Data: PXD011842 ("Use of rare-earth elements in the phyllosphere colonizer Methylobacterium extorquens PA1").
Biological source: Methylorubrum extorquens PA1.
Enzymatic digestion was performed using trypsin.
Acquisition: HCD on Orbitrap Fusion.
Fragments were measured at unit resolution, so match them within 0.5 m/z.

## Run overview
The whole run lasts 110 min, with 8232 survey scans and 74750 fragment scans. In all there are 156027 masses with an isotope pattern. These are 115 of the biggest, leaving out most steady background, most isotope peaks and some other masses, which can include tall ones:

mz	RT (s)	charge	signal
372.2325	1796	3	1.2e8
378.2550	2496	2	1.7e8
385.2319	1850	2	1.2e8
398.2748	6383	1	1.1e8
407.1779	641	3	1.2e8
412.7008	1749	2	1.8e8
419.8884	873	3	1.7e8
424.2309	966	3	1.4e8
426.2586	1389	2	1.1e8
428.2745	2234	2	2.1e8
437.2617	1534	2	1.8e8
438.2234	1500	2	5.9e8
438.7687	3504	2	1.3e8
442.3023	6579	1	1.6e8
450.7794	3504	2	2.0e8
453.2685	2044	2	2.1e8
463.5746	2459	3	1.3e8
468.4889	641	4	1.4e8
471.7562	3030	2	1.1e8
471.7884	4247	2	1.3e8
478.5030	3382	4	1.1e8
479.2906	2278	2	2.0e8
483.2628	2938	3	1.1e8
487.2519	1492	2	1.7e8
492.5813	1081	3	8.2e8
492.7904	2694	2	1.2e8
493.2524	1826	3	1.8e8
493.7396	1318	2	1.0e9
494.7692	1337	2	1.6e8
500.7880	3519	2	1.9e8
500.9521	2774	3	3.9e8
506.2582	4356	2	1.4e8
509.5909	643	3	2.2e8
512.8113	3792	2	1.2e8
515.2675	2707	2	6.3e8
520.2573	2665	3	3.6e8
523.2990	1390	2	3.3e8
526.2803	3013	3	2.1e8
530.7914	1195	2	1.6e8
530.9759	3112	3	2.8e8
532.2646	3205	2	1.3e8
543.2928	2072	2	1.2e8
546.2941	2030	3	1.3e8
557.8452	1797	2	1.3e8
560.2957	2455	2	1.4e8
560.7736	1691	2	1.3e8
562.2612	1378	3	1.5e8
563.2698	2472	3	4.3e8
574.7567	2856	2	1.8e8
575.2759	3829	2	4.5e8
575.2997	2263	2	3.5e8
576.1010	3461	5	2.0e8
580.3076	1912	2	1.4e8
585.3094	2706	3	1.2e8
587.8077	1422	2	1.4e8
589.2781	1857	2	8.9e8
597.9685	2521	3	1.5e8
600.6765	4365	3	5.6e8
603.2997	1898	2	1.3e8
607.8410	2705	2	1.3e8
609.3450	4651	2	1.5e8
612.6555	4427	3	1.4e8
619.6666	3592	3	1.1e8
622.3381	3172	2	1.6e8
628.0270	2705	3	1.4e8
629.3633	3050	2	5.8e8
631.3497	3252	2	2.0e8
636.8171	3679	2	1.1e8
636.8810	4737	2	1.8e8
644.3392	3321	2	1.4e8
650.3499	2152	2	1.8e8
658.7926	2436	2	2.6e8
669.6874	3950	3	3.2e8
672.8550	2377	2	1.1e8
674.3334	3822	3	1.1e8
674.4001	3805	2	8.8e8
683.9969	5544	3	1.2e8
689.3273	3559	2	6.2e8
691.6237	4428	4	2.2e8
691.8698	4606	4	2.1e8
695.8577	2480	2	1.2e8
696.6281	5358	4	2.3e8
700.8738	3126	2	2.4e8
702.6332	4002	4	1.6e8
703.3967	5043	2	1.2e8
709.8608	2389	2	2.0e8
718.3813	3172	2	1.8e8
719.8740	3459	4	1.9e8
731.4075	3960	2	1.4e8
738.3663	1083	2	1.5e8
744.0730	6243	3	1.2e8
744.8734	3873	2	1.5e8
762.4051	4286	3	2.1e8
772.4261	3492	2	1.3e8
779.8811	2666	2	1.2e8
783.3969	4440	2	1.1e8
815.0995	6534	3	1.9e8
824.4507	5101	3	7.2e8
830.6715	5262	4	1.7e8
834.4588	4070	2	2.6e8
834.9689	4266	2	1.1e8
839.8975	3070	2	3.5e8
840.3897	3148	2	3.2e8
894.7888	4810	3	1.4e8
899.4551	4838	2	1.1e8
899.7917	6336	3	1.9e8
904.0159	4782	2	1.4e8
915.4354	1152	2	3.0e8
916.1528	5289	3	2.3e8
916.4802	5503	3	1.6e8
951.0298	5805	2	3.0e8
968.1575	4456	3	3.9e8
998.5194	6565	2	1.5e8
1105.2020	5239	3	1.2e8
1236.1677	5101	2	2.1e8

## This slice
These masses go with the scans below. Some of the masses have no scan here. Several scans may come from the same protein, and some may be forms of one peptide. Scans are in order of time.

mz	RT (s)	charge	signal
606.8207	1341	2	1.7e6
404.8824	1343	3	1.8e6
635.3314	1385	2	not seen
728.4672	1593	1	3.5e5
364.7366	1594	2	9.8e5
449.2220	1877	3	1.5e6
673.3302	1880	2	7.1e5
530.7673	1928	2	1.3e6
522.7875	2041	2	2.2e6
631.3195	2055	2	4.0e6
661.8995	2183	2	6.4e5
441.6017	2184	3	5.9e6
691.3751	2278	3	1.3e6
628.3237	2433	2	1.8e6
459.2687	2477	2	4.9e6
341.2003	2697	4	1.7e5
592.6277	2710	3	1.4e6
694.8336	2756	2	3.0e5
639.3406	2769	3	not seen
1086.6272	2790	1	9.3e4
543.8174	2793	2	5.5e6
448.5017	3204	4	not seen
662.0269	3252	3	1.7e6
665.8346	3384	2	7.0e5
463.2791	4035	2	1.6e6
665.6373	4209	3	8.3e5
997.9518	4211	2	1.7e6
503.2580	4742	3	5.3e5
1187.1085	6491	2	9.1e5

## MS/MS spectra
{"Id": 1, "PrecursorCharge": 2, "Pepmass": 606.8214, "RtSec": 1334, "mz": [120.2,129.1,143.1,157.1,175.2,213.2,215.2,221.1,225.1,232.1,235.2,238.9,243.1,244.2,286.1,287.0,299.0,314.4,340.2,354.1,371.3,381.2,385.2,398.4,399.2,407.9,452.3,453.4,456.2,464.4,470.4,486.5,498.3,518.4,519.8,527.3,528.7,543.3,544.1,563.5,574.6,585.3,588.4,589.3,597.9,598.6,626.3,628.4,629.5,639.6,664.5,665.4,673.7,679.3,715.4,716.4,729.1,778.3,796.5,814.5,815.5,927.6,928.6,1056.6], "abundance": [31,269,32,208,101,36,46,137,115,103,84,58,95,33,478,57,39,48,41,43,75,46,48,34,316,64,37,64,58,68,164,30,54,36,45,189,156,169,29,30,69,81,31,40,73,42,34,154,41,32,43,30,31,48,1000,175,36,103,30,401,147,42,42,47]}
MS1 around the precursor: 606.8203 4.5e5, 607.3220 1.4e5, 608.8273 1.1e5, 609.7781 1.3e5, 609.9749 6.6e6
Peak assignments: 175.2 (y1), 527.3 (y5), 628.4 (y6), 715.4 (y7), 814.5 (y8), 407.9 (y8++), 927.6 (y9), 464.4 (y9++), 1056.6 (y10), 528.7 (y10++), 157.1 (b2), 286.1 (b3), 399.2 (b4), 498.3 (b5), 585.3 (b6), 452.3 (y4-H2O), 796.5 (y8-H2O), 381.2 (b4-H2O), 129.1 (a2), 371.3 (a4), 470.4 (y4 or a5), 597.9 (prec-H2O++), 629.5 (y6 isotope), 716.4 (y7 isotope), 815.5 (y8 isotope)
Best hit: GVELVSTGGTHR [0.99]

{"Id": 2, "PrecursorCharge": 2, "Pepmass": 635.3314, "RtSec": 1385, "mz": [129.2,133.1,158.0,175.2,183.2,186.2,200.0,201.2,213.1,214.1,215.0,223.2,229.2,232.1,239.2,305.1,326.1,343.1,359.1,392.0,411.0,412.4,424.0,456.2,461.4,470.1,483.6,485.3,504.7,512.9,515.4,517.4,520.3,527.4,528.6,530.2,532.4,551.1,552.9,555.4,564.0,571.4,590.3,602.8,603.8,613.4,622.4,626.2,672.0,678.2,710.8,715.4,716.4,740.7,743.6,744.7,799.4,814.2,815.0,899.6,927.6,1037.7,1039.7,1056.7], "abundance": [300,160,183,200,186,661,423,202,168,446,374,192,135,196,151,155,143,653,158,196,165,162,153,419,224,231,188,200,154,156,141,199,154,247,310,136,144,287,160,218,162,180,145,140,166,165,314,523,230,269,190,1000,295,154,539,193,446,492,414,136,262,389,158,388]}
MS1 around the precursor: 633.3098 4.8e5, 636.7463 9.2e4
Against scan 1, this peptide measures about 57.02 Da heavier. Shared peaks include scan 1's y1, y7, y8, y9, y10 and y10++. Moved by the same mass: that scan's b2 to 214.1, b3 to 343.1, b4 to 456.2, b5 to 555.4.
Peak assignments: 175.2 (y1), 470.1 (y4), 715.4 (y7), 814.2 (y8), 927.6 (y9), 1056.7 (y10), 528.6 (y10++), 214.1 (b2), 343.1 (b3), 456.2 (b4), 555.4 (b5), 743.6 (b7), 158.0 (y1-NH3), 186.2 (a2), 527.4 (y5 or a5), 626.2 (prec-H2O++), 716.4 (y7 isotope), 744.7 (b7 isotope)
Best hit: (cam)-GVELVSTGGTHR [0.70] or anything else [0.30]

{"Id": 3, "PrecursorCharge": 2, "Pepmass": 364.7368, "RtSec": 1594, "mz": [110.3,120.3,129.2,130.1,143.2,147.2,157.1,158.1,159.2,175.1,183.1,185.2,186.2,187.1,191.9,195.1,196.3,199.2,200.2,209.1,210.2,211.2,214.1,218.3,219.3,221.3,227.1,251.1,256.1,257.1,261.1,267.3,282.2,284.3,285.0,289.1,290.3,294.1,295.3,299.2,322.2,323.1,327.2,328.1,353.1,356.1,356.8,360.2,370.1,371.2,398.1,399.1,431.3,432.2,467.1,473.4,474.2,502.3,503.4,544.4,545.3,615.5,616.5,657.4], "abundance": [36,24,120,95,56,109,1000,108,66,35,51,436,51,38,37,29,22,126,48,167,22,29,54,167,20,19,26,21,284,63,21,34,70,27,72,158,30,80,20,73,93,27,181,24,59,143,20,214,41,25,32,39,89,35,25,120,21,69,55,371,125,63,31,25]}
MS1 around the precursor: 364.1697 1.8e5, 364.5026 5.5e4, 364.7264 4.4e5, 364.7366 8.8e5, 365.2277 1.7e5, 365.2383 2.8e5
Peak assignments: 147.2 (y1), 218.3 (y2), 289.1 (y3), 360.2 (y4), 473.4 (y5), 544.4 (y6), 657.4 (y7), 185.2 (b2), 256.1 (b3), 129.2 (y1-H2O), 157.1 (a2), 474.2 (y5 isotope), 545.3 (y6 isotope)
Best hit: ALALAAAK [0.99]

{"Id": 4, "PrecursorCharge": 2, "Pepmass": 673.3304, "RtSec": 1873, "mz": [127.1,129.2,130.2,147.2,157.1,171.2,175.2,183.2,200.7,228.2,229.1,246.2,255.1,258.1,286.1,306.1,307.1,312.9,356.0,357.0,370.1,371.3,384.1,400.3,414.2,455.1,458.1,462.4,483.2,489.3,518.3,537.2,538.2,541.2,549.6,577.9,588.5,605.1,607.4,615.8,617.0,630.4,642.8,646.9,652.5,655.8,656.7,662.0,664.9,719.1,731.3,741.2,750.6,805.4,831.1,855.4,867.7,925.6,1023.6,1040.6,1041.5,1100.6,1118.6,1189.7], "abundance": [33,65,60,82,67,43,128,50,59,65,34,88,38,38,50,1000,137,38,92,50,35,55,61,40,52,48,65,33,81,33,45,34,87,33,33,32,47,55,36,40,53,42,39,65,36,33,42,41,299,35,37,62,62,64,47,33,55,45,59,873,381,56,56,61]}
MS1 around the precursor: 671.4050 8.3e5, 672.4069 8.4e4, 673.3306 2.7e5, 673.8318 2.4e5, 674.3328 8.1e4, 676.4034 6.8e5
Peak assignments: 175.2 (y1), 306.1 (y2), 805.4 (y7), 1118.6 (y10), 1189.7 (y11), 228.2 (b2), 541.2 (b5), 925.6 (b9), 1040.6 (b10), 157.1 (y1-H2O), 1100.6 (y10-H2O), 1023.6 (b10-NH3), 129.2 (a1), 1041.5 (b10 isotope)
Best hit: RAPSEAELADMR [0.99]

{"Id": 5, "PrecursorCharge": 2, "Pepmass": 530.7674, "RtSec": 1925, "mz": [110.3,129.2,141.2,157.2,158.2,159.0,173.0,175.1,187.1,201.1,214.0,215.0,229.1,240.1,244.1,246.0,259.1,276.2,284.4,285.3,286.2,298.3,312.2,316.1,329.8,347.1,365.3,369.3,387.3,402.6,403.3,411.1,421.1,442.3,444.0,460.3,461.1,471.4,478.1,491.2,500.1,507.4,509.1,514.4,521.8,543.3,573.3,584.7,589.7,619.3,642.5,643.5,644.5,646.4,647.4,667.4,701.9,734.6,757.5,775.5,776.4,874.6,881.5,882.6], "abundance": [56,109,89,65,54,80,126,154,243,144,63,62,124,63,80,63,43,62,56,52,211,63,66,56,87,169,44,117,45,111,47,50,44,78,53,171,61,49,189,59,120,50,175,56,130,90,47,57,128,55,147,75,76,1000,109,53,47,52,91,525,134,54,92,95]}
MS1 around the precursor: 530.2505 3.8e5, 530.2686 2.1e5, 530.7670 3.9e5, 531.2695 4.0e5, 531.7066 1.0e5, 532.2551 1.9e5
Peak assignments: 175.1 (y1), 276.2 (y2), 347.1 (y3), 460.3 (y4), 646.4 (y6), 775.5 (y7), 874.6 (y8), 187.1 (b2), 286.2 (b3), 157.2 (y1-H2O), 259.1 (y2-NH3), 442.3 (y4-H2O), 573.3 (a6), 521.8 (prec-H2O++), 647.4 (y6 isotope), 776.4 (y7 isotope)
Best hit: ADVEGELATR [0.99]

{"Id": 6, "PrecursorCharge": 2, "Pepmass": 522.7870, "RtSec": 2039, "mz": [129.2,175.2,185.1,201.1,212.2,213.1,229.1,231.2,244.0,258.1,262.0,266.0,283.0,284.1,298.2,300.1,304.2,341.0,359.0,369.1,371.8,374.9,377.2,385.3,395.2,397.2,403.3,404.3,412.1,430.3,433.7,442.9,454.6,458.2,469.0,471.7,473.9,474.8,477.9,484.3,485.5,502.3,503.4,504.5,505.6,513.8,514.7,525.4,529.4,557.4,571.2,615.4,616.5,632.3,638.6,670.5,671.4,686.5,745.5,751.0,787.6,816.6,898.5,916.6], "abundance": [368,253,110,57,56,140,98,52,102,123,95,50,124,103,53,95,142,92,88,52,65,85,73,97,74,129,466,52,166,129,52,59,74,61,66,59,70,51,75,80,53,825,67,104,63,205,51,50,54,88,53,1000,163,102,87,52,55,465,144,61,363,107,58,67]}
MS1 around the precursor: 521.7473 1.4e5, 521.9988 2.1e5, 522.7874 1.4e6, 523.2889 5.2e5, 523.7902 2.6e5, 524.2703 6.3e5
Peak assignments: 175.2 (y1), 304.2 (y2), 403.3 (y3), 502.3 (y4), 615.4 (y5), 686.5 (y6), 787.6 (y7), 916.6 (y8), 129.2 (b2), 258.1 (b3), 430.3 (b5), 484.3 (y4-H2O), 898.5 (y8-H2O), 525.4 (b6-H2O), 385.3 (y3-H2O or y7-H2O++), 513.8 (prec-H2O++), 404.3 (y3 isotope), 503.4 (y4 isotope), 616.5 (y5 isotope)
Best hit: GAETAIVVER [0.99]

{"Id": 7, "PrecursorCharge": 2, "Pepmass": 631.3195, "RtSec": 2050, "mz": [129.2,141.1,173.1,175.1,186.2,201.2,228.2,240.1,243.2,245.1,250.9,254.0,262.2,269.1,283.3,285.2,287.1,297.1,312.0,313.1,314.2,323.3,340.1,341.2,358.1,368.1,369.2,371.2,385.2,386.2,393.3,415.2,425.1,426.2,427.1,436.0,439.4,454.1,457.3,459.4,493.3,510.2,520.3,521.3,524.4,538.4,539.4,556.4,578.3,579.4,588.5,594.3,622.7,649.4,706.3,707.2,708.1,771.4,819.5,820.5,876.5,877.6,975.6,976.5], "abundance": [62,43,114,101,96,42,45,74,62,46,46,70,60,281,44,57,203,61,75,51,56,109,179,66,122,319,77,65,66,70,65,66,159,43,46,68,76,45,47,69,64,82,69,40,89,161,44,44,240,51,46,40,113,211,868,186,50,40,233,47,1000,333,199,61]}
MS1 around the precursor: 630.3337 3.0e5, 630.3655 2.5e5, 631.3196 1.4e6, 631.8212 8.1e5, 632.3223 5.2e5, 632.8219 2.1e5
Peak assignments: 175.1 (y1), 262.2 (y2), 393.3 (y3), 578.3 (y5), 649.4 (y6), 706.3 (y7), 819.5 (y8), 876.5 (y9), 975.6 (y10), 186.2 (b3), 287.1 (b4), 386.2 (b5), 556.4 (b7), 245.1 (y2-NH3), 269.1 (b4-H2O), 425.1 (b6-H2O), 538.4 (b7-H2O), 415.2 (a6), 622.7 (prec-H2O++), 426.2 (b6-H2O isotope), 539.4 (b7-H2O isotope), 579.4 (y5 isotope), 707.2 (y7 isotope), 820.5 (y8 isotope), 877.6 (y9 isotope), 976.5 (y10 isotope)
Best hit: GGATVGIGAGQMSR [0.99]

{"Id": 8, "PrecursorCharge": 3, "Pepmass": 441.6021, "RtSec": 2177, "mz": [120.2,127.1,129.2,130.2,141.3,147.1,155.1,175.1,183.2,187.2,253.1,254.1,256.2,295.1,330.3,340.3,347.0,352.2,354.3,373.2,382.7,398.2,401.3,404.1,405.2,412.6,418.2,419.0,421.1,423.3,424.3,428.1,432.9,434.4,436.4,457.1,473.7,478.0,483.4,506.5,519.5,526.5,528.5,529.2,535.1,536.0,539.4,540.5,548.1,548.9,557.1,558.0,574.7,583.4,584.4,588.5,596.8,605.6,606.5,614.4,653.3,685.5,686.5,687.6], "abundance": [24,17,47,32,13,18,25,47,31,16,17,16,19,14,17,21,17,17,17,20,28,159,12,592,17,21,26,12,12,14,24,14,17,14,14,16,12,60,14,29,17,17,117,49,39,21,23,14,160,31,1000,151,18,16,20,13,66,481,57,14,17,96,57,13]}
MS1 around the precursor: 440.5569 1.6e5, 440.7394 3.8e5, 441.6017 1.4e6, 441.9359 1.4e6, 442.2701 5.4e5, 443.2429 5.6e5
Peak assignments: 175.1 (y1), 418.2 (y4), 685.5 (y7), 478.0 (y9++), 528.5 (y10++), 557.1 (y11++), 605.6 (y12++), 404.1 (y12+++), 539.4 (b11++), 183.2 (a2), 548.1 (y11-H2O++ or y11-NH3++)
Best hit: LPGTLRPGIATAR [0.99]

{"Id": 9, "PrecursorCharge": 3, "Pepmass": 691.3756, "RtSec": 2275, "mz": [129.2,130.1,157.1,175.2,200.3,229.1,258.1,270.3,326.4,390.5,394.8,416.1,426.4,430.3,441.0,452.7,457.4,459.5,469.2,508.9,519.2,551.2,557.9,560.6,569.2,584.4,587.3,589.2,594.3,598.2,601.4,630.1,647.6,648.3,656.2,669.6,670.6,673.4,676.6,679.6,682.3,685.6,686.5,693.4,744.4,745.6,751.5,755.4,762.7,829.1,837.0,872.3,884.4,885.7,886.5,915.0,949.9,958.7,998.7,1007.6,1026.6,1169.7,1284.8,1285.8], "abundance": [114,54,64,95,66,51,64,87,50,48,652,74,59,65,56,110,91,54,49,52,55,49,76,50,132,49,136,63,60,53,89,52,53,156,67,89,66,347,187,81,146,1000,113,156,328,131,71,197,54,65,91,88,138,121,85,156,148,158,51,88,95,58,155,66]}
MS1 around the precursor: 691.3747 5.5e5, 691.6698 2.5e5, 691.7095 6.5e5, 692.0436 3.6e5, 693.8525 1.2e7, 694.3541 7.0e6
Peak assignments: 175.2 (y1), 416.1 (y3), 394.8 (y6++), 560.6 (y9++), 915.0 (y16++), 958.7 (y17++), 270.3 (b5++), 751.5 (b7), 1169.7 (b11), 1284.8 (b12), 829.1 (b15++), 885.7 (b16++), 157.1 (y1-H2O), 755.4 (b14-H2O++), 129.2 (a1), 685.6 (prec-H2O+++), 1285.8 (b12 isotope)
Best hit: RSPVVVLTTTDDSREIQR [0.99]

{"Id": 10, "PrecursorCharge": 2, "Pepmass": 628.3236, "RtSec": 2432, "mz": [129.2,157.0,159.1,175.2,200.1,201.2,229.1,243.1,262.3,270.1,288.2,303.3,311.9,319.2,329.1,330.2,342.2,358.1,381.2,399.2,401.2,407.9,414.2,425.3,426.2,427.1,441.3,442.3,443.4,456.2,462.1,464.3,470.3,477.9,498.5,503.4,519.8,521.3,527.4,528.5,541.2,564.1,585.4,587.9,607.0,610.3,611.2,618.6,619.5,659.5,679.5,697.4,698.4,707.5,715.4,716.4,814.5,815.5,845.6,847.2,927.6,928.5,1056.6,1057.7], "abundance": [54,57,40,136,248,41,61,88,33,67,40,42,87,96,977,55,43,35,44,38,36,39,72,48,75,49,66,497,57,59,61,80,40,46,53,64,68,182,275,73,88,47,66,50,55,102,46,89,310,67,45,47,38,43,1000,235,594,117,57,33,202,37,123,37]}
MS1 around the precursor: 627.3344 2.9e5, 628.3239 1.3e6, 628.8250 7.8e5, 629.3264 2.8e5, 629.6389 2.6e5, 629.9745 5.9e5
Relative to scan 1, this peptide measures about 43.00 Da heavier. Shared peaks include scan 1's y1, y5, y7, y8, y8++, y9, y9++ and y10. Moved by the same mass: that scan's b2 to 200.1, b3 to 329.1, b4 to 442.3.
Peak assignments: 175.2 (y1), 470.3 (y4), 527.4 (y5), 715.4 (y7), 814.5 (y8), 407.9 (y8++), 927.6 (y9), 464.3 (y9++), 1056.6 (y10), 200.1 (b2), 329.1 (b3), 442.3 (b4), 697.4 (y7-H2O), 414.2 (a4), 541.2 (b5 or b11++), 610.3 (b6-H2O or y6-H2O), 619.5 (prec-H2O++), 443.4 (b4 isotope), 528.5 (y5 isotope), 716.4 (y7 isotope), 815.5 (y8 isotope), 928.5 (y9 isotope), 1057.7 (y10 isotope)
Best hit: (carb)-GVELVSTGGTHR [0.85] or anything else [0.15]

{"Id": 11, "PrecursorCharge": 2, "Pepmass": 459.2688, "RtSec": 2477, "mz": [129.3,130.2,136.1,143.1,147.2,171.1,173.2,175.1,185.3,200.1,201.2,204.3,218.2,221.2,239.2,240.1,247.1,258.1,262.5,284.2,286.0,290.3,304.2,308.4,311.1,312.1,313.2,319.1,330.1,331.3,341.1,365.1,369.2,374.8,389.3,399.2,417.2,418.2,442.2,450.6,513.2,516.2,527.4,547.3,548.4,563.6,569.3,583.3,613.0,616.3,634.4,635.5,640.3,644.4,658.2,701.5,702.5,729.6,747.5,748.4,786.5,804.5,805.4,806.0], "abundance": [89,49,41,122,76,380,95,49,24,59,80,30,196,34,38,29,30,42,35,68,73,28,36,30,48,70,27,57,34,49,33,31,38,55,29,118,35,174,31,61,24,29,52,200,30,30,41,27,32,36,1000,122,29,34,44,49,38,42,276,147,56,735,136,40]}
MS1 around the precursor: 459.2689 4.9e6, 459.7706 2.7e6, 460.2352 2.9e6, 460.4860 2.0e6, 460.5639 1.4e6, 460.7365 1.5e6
Peak assignments: 147.2 (y1), 218.2 (y2), 331.3 (y3), 418.2 (y4), 547.3 (y5), 634.4 (y6), 747.5 (y7), 804.5 (y8), 171.1 (b2), 284.2 (b3), 129.3 (y1-H2O), 200.1 (y2-H2O), 786.5 (y8-H2O), 569.3 (b6-H2O), 143.1 (a2), 548.4 (y5 isotope), 635.5 (y6 isotope), 748.4 (y7 isotope), 805.4 (y8 isotope)
Best hit: LGLSESLAK [0.99]

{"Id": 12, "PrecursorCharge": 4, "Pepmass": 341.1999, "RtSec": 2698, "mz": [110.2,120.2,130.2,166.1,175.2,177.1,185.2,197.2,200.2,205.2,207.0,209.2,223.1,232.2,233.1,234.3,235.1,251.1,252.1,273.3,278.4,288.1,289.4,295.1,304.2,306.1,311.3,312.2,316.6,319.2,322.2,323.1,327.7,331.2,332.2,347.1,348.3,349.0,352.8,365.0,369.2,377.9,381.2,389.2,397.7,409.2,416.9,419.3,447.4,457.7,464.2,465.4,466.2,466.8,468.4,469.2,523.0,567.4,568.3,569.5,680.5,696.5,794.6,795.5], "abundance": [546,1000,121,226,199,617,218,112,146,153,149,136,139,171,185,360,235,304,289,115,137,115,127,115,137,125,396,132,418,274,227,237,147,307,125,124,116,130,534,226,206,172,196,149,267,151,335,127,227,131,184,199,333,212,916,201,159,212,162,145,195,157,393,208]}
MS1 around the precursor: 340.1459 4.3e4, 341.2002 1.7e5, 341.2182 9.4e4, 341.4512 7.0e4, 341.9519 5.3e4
Peak assignments: 331.2 (y3), 468.4 (y4), 567.4 (y5), 680.5 (y6), 794.6 (y7), 397.7 (y7++), 466.2 (y8++), 311.3 (y8+++), 523.0 (y9++), 110.2 (imm H), 120.2 (imm F), 469.2 (y4 isotope)
Best hit: LGFIHNLVHGRV [0.99]

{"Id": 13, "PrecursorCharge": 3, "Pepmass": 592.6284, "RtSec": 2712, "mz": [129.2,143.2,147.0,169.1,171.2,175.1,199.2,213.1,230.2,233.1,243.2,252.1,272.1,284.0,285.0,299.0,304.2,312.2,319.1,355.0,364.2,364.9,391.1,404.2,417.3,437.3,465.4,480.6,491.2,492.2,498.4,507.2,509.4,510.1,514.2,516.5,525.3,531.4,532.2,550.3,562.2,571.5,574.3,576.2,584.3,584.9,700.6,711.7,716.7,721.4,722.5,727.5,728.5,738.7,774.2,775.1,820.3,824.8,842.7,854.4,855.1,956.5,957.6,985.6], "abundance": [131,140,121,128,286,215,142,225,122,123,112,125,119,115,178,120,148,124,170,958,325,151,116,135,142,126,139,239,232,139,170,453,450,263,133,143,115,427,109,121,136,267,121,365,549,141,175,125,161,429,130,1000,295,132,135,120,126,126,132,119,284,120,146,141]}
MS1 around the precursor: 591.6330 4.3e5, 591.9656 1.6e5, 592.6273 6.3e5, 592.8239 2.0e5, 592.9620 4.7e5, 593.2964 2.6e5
Peak assignments: 175.1 (y1), 304.2 (y2), 417.3 (y3), 531.4 (y4), 727.5 (y6), 364.2 (y6++), 956.5 (y8), 820.3 (y15++), 252.1 (b2), 509.4 (b5), 721.4 (b7), 525.3 (b10++), 532.2 (y4 isotope), 722.5 (b7 isotope), 728.5 (y6 isotope)
Best hit: HNGTVPDVNDPVNLER [0.99]

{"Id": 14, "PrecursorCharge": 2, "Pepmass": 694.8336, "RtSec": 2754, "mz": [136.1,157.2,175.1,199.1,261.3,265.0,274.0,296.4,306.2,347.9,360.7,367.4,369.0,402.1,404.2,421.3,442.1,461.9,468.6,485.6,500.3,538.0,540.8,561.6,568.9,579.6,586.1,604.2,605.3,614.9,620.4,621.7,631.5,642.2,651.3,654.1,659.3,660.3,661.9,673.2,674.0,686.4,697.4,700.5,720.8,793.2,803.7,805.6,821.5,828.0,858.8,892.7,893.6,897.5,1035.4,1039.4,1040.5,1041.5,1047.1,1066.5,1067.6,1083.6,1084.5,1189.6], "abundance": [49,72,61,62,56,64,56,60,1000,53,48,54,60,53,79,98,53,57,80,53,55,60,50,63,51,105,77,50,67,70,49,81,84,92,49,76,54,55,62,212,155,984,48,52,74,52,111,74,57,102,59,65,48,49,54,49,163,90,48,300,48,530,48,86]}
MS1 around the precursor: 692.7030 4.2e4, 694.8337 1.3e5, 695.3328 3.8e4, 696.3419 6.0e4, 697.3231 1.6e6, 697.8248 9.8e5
Compared with scan 4, the neutral mass is about 43.01 Da heavier. Shared peaks include scan 4's y1, y2 and y11. Shifted by that mass: scan 4's b10 to 1083.6.
Peak assignments: 175.1 (y1), 306.2 (y2), 421.3 (y3), 605.3 (y5), 1189.6 (y11), 897.5 (b8), 1083.6 (b10), 157.2 (y1-H2O), 404.2 (y3-NH3), 1066.5 (b10-NH3), 1067.6 (b10-NH3 isotope), 1084.5 (b10 isotope)
Best hit: (carb)-RAPSEAELADMR [0.75] or anything else [0.25]

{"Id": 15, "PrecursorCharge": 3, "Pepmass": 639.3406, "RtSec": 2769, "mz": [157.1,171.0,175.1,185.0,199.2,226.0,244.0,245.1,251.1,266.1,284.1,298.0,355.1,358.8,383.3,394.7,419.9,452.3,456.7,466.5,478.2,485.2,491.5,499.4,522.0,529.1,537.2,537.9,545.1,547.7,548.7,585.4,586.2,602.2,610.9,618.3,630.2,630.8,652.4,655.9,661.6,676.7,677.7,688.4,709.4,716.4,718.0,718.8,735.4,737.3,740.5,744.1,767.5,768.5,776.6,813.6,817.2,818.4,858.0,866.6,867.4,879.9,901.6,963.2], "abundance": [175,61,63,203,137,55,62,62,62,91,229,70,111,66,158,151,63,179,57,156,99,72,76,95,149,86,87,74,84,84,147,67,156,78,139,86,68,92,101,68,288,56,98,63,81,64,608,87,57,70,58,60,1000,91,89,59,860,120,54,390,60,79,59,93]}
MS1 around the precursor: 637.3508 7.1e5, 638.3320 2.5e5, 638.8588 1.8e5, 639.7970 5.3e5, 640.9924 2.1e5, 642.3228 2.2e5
Peak assignments: 175.1 (y1), 394.7 (y6++), 452.3 (y7++), 610.9 (y10++), 661.6 (y11++), 718.0 (y12++), 767.5 (y13++), 817.2 (y14++), 866.6 (y15++), 185.0 (b2), 284.1 (b3), 383.3 (b4), 652.4 (y11-H2O++), 266.1 (b3-H2O), 157.1 (a2 or y1-H2O), 545.1 (y4 or y14+++)
Best hit: SPVVVLTTTDDSREIQR [0.99]

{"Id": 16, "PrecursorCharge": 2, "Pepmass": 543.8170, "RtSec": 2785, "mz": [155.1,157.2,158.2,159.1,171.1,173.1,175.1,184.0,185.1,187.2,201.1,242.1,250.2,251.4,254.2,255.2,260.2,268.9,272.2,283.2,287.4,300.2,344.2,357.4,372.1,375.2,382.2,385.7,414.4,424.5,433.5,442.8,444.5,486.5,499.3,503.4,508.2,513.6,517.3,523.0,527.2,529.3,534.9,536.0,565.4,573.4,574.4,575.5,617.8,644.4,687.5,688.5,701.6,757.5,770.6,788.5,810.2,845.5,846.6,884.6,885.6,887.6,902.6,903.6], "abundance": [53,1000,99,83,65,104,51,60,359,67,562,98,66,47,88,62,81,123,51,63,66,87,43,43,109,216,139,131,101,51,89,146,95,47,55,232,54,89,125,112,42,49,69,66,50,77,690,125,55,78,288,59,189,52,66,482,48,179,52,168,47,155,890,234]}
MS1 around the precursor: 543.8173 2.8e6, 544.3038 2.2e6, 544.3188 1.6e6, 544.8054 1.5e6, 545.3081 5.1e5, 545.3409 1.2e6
Peak assignments: 175.1 (y1), 375.2 (y3), 503.4 (y4), 574.4 (y5), 687.5 (y6), 788.5 (y7), 845.5 (y8), 902.6 (y9), 185.1 (b2), 242.1 (b3), 357.4 (y3-H2O), 770.6 (y7-H2O), 382.2 (b5-H2O), 157.2 (a2), 884.6 (y9-H2O or a10), 534.9 (prec-H2O++), 575.5 (y5 isotope), 688.5 (y6 isotope), 846.6 (y8 isotope), 903.6 (y9 isotope)
Best hit: ALGGTLAQSLR [0.99]

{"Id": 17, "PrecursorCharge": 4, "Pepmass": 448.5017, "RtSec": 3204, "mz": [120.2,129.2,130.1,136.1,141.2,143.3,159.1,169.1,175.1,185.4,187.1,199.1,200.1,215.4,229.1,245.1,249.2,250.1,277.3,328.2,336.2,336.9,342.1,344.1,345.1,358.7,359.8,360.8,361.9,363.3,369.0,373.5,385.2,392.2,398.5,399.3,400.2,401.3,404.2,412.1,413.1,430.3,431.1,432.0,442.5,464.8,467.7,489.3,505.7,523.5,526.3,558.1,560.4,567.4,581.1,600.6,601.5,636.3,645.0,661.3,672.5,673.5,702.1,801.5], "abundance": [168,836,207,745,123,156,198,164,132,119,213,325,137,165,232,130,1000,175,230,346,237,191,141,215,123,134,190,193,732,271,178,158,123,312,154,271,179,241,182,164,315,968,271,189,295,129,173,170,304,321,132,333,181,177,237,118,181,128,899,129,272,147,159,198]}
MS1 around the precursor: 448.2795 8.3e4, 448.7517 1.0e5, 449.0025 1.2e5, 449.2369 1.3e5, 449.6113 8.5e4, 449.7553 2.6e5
Peak assignments: 175.1 (y1), 430.3 (y4), 672.5 (y7), 336.9 (y7++), 801.5 (y8), 401.3 (y8++), 523.5 (y10++), 581.1 (y11++), 645.0 (y12++), 505.7 (y14+++), 277.3 (b2), 249.2 (a2), 560.4 (b9++ or y15+++), 136.1 (imm Y), 431.1 (y4 isotope), 673.5 (y7 isotope)
Best hit: IYLIKDMLEGGKPASR [0.99]

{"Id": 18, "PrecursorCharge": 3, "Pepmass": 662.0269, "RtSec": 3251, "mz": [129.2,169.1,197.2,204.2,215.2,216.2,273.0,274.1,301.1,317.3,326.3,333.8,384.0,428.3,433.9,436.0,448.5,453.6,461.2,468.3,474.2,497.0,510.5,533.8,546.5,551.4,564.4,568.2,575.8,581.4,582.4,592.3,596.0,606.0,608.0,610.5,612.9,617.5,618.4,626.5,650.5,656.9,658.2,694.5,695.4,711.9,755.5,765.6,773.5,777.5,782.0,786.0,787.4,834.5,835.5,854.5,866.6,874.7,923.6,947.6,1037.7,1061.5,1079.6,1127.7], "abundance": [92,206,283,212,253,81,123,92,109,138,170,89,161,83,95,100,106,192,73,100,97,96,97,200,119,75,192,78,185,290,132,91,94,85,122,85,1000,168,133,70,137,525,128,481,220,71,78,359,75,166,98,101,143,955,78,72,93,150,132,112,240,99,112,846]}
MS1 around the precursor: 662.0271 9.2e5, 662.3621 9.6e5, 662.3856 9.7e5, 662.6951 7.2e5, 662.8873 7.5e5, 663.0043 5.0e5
Peak assignments: 204.2 (y2), 317.3 (y3), 546.5 (y5), 617.5 (y6), 777.5 (y7), 834.5 (y8), 947.6 (y9), 474.2 (y9++), 1061.5 (y10), 610.5 (y12++), 468.3 (b4), 581.4 (b5), 694.5 (b6), 765.6 (b7), 866.6 (b8), 433.9 (b8++), 923.6 (b9), 1037.7 (b10), 575.8 (b11++), 428.3 (y4-NH3), 564.4 (b5-NH3), 510.5 (b10-H2O++), 582.4 (b5 isotope), 695.4 (b6 isotope), 835.5 (y8 isotope)
Best hit: VRPDIIATGNIGC(cam)ATQIGK [0.99]

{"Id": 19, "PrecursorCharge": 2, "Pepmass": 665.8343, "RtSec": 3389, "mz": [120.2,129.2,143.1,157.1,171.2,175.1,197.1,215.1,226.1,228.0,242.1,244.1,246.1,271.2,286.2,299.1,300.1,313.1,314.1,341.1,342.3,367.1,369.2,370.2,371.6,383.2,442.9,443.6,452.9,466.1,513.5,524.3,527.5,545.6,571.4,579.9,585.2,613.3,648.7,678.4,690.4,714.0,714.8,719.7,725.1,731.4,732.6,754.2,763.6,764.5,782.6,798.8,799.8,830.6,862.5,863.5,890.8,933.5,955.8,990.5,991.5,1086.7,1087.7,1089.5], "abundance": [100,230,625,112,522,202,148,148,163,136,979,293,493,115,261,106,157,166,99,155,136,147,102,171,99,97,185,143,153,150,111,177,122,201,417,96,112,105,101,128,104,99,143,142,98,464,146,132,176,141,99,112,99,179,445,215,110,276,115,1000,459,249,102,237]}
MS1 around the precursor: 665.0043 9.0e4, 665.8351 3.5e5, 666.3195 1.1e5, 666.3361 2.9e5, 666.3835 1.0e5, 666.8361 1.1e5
Peak assignments: 175.1 (y1), 246.1 (y2), 571.4 (y5), 731.4 (y6), 862.5 (y7), 933.5 (y8), 990.5 (y9), 1089.5 (y10), 545.6 (y10++), 171.2 (b2), 242.1 (b3), 341.1 (b4), 157.1 (y1-H2O), 143.1 (a2), 370.2 (a5), 863.5 (y7 isotope), 991.5 (y9 isotope)
Best hit: GLAVGAMC(cam)PIDAR [0.99]

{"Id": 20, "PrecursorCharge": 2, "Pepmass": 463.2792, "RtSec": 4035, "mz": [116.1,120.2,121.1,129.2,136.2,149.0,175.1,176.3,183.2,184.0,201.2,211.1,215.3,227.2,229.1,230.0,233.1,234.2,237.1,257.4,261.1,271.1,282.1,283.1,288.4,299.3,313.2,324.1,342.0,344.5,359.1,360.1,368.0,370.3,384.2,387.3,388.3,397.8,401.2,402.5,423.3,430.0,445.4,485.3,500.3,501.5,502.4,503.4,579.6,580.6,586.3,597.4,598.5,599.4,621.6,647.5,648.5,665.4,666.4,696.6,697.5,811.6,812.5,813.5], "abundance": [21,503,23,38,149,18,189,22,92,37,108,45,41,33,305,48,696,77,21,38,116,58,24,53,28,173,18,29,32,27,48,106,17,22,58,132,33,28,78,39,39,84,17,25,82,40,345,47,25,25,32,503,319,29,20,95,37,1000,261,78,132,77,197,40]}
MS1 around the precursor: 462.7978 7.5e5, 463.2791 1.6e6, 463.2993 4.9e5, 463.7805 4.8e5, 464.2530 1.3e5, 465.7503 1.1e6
Peak assignments: 175.1 (y1), 401.2 (y3), 502.4 (y4), 665.4 (y5), 812.5 (y6), 261.1 (b2), 271.1 (y2-NH3), 384.2 (y3-NH3), 485.3 (y4-NH3), 647.5 (y5-H2O), 233.1 (a2), 120.2 (imm F), 136.2 (imm Y), 503.4 (y4 isotope), 666.4 (y5 isotope), 813.5 (y6 isotope)
Best hit: LFYTLLR [0.99]

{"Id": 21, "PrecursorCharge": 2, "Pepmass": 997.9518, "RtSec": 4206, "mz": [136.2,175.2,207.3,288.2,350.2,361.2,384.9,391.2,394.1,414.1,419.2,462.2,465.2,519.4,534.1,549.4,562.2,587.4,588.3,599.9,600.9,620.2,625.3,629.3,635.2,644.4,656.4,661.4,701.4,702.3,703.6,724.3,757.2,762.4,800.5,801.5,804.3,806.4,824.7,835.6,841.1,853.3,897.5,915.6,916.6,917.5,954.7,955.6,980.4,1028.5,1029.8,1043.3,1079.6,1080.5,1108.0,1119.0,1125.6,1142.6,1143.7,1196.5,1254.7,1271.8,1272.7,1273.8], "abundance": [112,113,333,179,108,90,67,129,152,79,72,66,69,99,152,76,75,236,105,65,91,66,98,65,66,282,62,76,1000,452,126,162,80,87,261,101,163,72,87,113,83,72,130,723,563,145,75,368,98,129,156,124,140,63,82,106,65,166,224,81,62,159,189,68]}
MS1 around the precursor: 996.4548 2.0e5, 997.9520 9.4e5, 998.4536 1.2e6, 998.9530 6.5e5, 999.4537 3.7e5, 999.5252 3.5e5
Peak assignments: 175.2 (y1), 288.2 (y2), 419.2 (y3), 587.4 (y5), 644.4 (y6), 701.4 (y7), 800.5 (y8), 915.6 (y9), 1028.5 (y10), 1142.6 (y11), 1271.8 (y12), 350.2 (b3), 465.2 (b4), 625.3 (b5), 724.3 (b6), 853.3 (b7), 897.5 (y9-H2O), 1125.6 (y11-NH3), 1254.7 (y12-NH3), 207.3 (a2), 136.2 (imm Y), 588.3 (y5 isotope), 702.3 (y7 isotope), 801.5 (y8 isotope)
Best hit: AYDDC(cam)VENIDVGGPAMIR [0.99]

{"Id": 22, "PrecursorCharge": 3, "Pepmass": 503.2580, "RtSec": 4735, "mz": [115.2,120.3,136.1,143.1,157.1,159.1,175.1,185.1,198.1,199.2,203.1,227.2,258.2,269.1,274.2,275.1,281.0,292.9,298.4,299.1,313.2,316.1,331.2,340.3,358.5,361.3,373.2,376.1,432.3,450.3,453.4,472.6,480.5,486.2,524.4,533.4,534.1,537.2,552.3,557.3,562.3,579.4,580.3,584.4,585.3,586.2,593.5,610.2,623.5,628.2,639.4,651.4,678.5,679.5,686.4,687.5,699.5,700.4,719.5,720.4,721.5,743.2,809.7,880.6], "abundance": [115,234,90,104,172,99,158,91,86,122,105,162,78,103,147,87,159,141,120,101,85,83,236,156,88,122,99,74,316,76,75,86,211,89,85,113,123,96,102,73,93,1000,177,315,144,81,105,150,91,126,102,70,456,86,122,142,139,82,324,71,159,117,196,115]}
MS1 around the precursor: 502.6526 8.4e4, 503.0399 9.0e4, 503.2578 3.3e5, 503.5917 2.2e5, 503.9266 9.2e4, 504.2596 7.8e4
Peak assignments: 175.1 (y1), 274.2 (y2), 331.2 (y3), 432.3 (y4), 579.4 (y5), 678.5 (y6), 880.6 (y8), 143.1 (b2), 258.2 (b3), 628.2 (b7), 157.1 (y1-H2O), 313.2 (y3-H2O), 115.2 (a2), 580.3 (y5 isotope), 679.5 (y6 isotope)
Best hit: AADEAGLAMVFTGVR [0.99]

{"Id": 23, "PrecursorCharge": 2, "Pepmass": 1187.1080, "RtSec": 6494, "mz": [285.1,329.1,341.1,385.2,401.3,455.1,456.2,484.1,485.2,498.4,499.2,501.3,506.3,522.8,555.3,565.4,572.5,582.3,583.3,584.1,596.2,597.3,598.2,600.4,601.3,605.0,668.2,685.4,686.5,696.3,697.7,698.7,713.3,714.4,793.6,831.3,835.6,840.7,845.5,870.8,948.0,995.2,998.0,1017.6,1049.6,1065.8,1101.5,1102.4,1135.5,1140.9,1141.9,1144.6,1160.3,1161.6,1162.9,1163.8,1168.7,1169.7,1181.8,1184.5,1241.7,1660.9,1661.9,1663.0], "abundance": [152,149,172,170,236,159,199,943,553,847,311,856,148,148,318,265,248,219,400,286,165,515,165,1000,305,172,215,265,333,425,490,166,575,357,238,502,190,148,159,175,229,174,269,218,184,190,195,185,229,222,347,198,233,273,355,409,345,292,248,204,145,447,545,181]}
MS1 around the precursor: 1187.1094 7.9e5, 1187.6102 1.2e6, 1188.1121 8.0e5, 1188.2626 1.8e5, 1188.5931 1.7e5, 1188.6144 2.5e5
Peak assignments: nothing assigned
Best hit: no reliable match

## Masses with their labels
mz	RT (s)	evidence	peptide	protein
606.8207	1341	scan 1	GVELVSTGGTHR	purH
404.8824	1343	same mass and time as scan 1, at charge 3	GVELVSTGGTHR	purH
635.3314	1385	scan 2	(cam)-GVELVSTGGTHR (uncertain)	purH, if the peptide is right
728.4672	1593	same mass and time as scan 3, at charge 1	ALALAAAK	TenA family protein (A0AAX3WE40)
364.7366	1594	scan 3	ALALAAAK	TenA family protein (A0AAX3WE40)
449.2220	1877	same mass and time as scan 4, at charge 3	RAPSEAELADMR	purH
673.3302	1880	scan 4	RAPSEAELADMR	purH
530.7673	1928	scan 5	ADVEGELATR	Zinc-ribbon domain-containing protein (A0A2N9ARC5)
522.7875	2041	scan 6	GAETAIVVER	TenA family protein (A0AAX3WE40)
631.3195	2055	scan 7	GGATVGIGAGQMSR	purH
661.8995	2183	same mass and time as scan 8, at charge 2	LPGTLRPGIATAR	purH
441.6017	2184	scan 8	LPGTLRPGIATAR	purH
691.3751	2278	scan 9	RSPVVVLTTTDDSREIQR	Response regulator (A0A1S1PAL1)
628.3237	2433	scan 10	(carb)-GVELVSTGGTHR	purH
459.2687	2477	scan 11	LGLSESLAK	purH
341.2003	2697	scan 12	LGFIHNLVHGRV	Zinc-ribbon domain-containing protein (A0A2N9ARC5)
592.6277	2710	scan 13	HNGTVPDVNDPVNLER	Zinc-ribbon domain-containing protein (A0A2N9ARC5)
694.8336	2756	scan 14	(carb)-RAPSEAELADMR (uncertain)	purH, if the peptide is right
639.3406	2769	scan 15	SPVVVLTTTDDSREIQR	Response regulator (A0A1S1PAL1)
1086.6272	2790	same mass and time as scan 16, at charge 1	ALGGTLAQSLR	purH
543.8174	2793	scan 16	ALGGTLAQSLR	purH
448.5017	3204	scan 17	IYLIKDMLEGGKPASR	Glycolate oxidase iron-sulfur subunit (A0AAX3WA44)
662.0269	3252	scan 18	VRPDIIATGNIGC(cam)ATQIGK	Glycolate oxidase iron-sulfur subunit (A0AAX3WA44)
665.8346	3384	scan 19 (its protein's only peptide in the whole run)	GLAVGAMC(cam)PIDAR	2-hydroxyacid dehydrogenase (A0AAX3WDZ7) (rests on one peptide)
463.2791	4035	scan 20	LFYTLLR	Zinc-ribbon domain-containing protein (A0A2N9ARC5)
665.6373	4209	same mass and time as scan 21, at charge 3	AYDDC(cam)VENIDVGGPAMIR	purH
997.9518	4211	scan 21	AYDDC(cam)VENIDVGGPAMIR	purH
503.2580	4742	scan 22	AADEAGLAMVFTGVR	purH
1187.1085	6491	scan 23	no label	-

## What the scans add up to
- Scans 1, 4, 7, 8, 10, 11, 16, 21 and 22: 8 peptides of Bifunctional purine biosynthesis protein PurH (purH, B7KPP2, Methylorubrum extorquens). These scans cover residues 32-43, 120-137, 210-220, 234-246, 403-414, 433-446, 464-472 and 514-528 of its 532 residues. Scans 2 and 14 may belong here too.
- Scans 3 and 6: 2 peptides of TenA family protein (KEC54_25610, A0AAX3WE40, Methylorubrum extorquens). These scans cover residues 61-68 and 81-90 of its 227 residues.
- Scans 5, 12, 13 and 20: 4 peptides of Zinc-ribbon domain-containing protein (TK0001_3289, A0A2N9ARC5, Methylorubrum extorquens). These scans cover residues 91-106, 117-123, 288-297 and 347-358 of its 358 residues.
- Scans 9 and 15: 2 peptides of Response regulator (BK022_04160, A0A1S1PAL1, Methylorubrum extorquens). These scans cover residues 92-109 of its 148 residues.
- Scans 17 and 18: 2 peptides of Glycolate oxidase iron-sulfur subunit (KEC54_17440, A0AAX3WA44, Methylorubrum extorquens). These scans cover residues 52-67 and 408-426 of its 465 residues.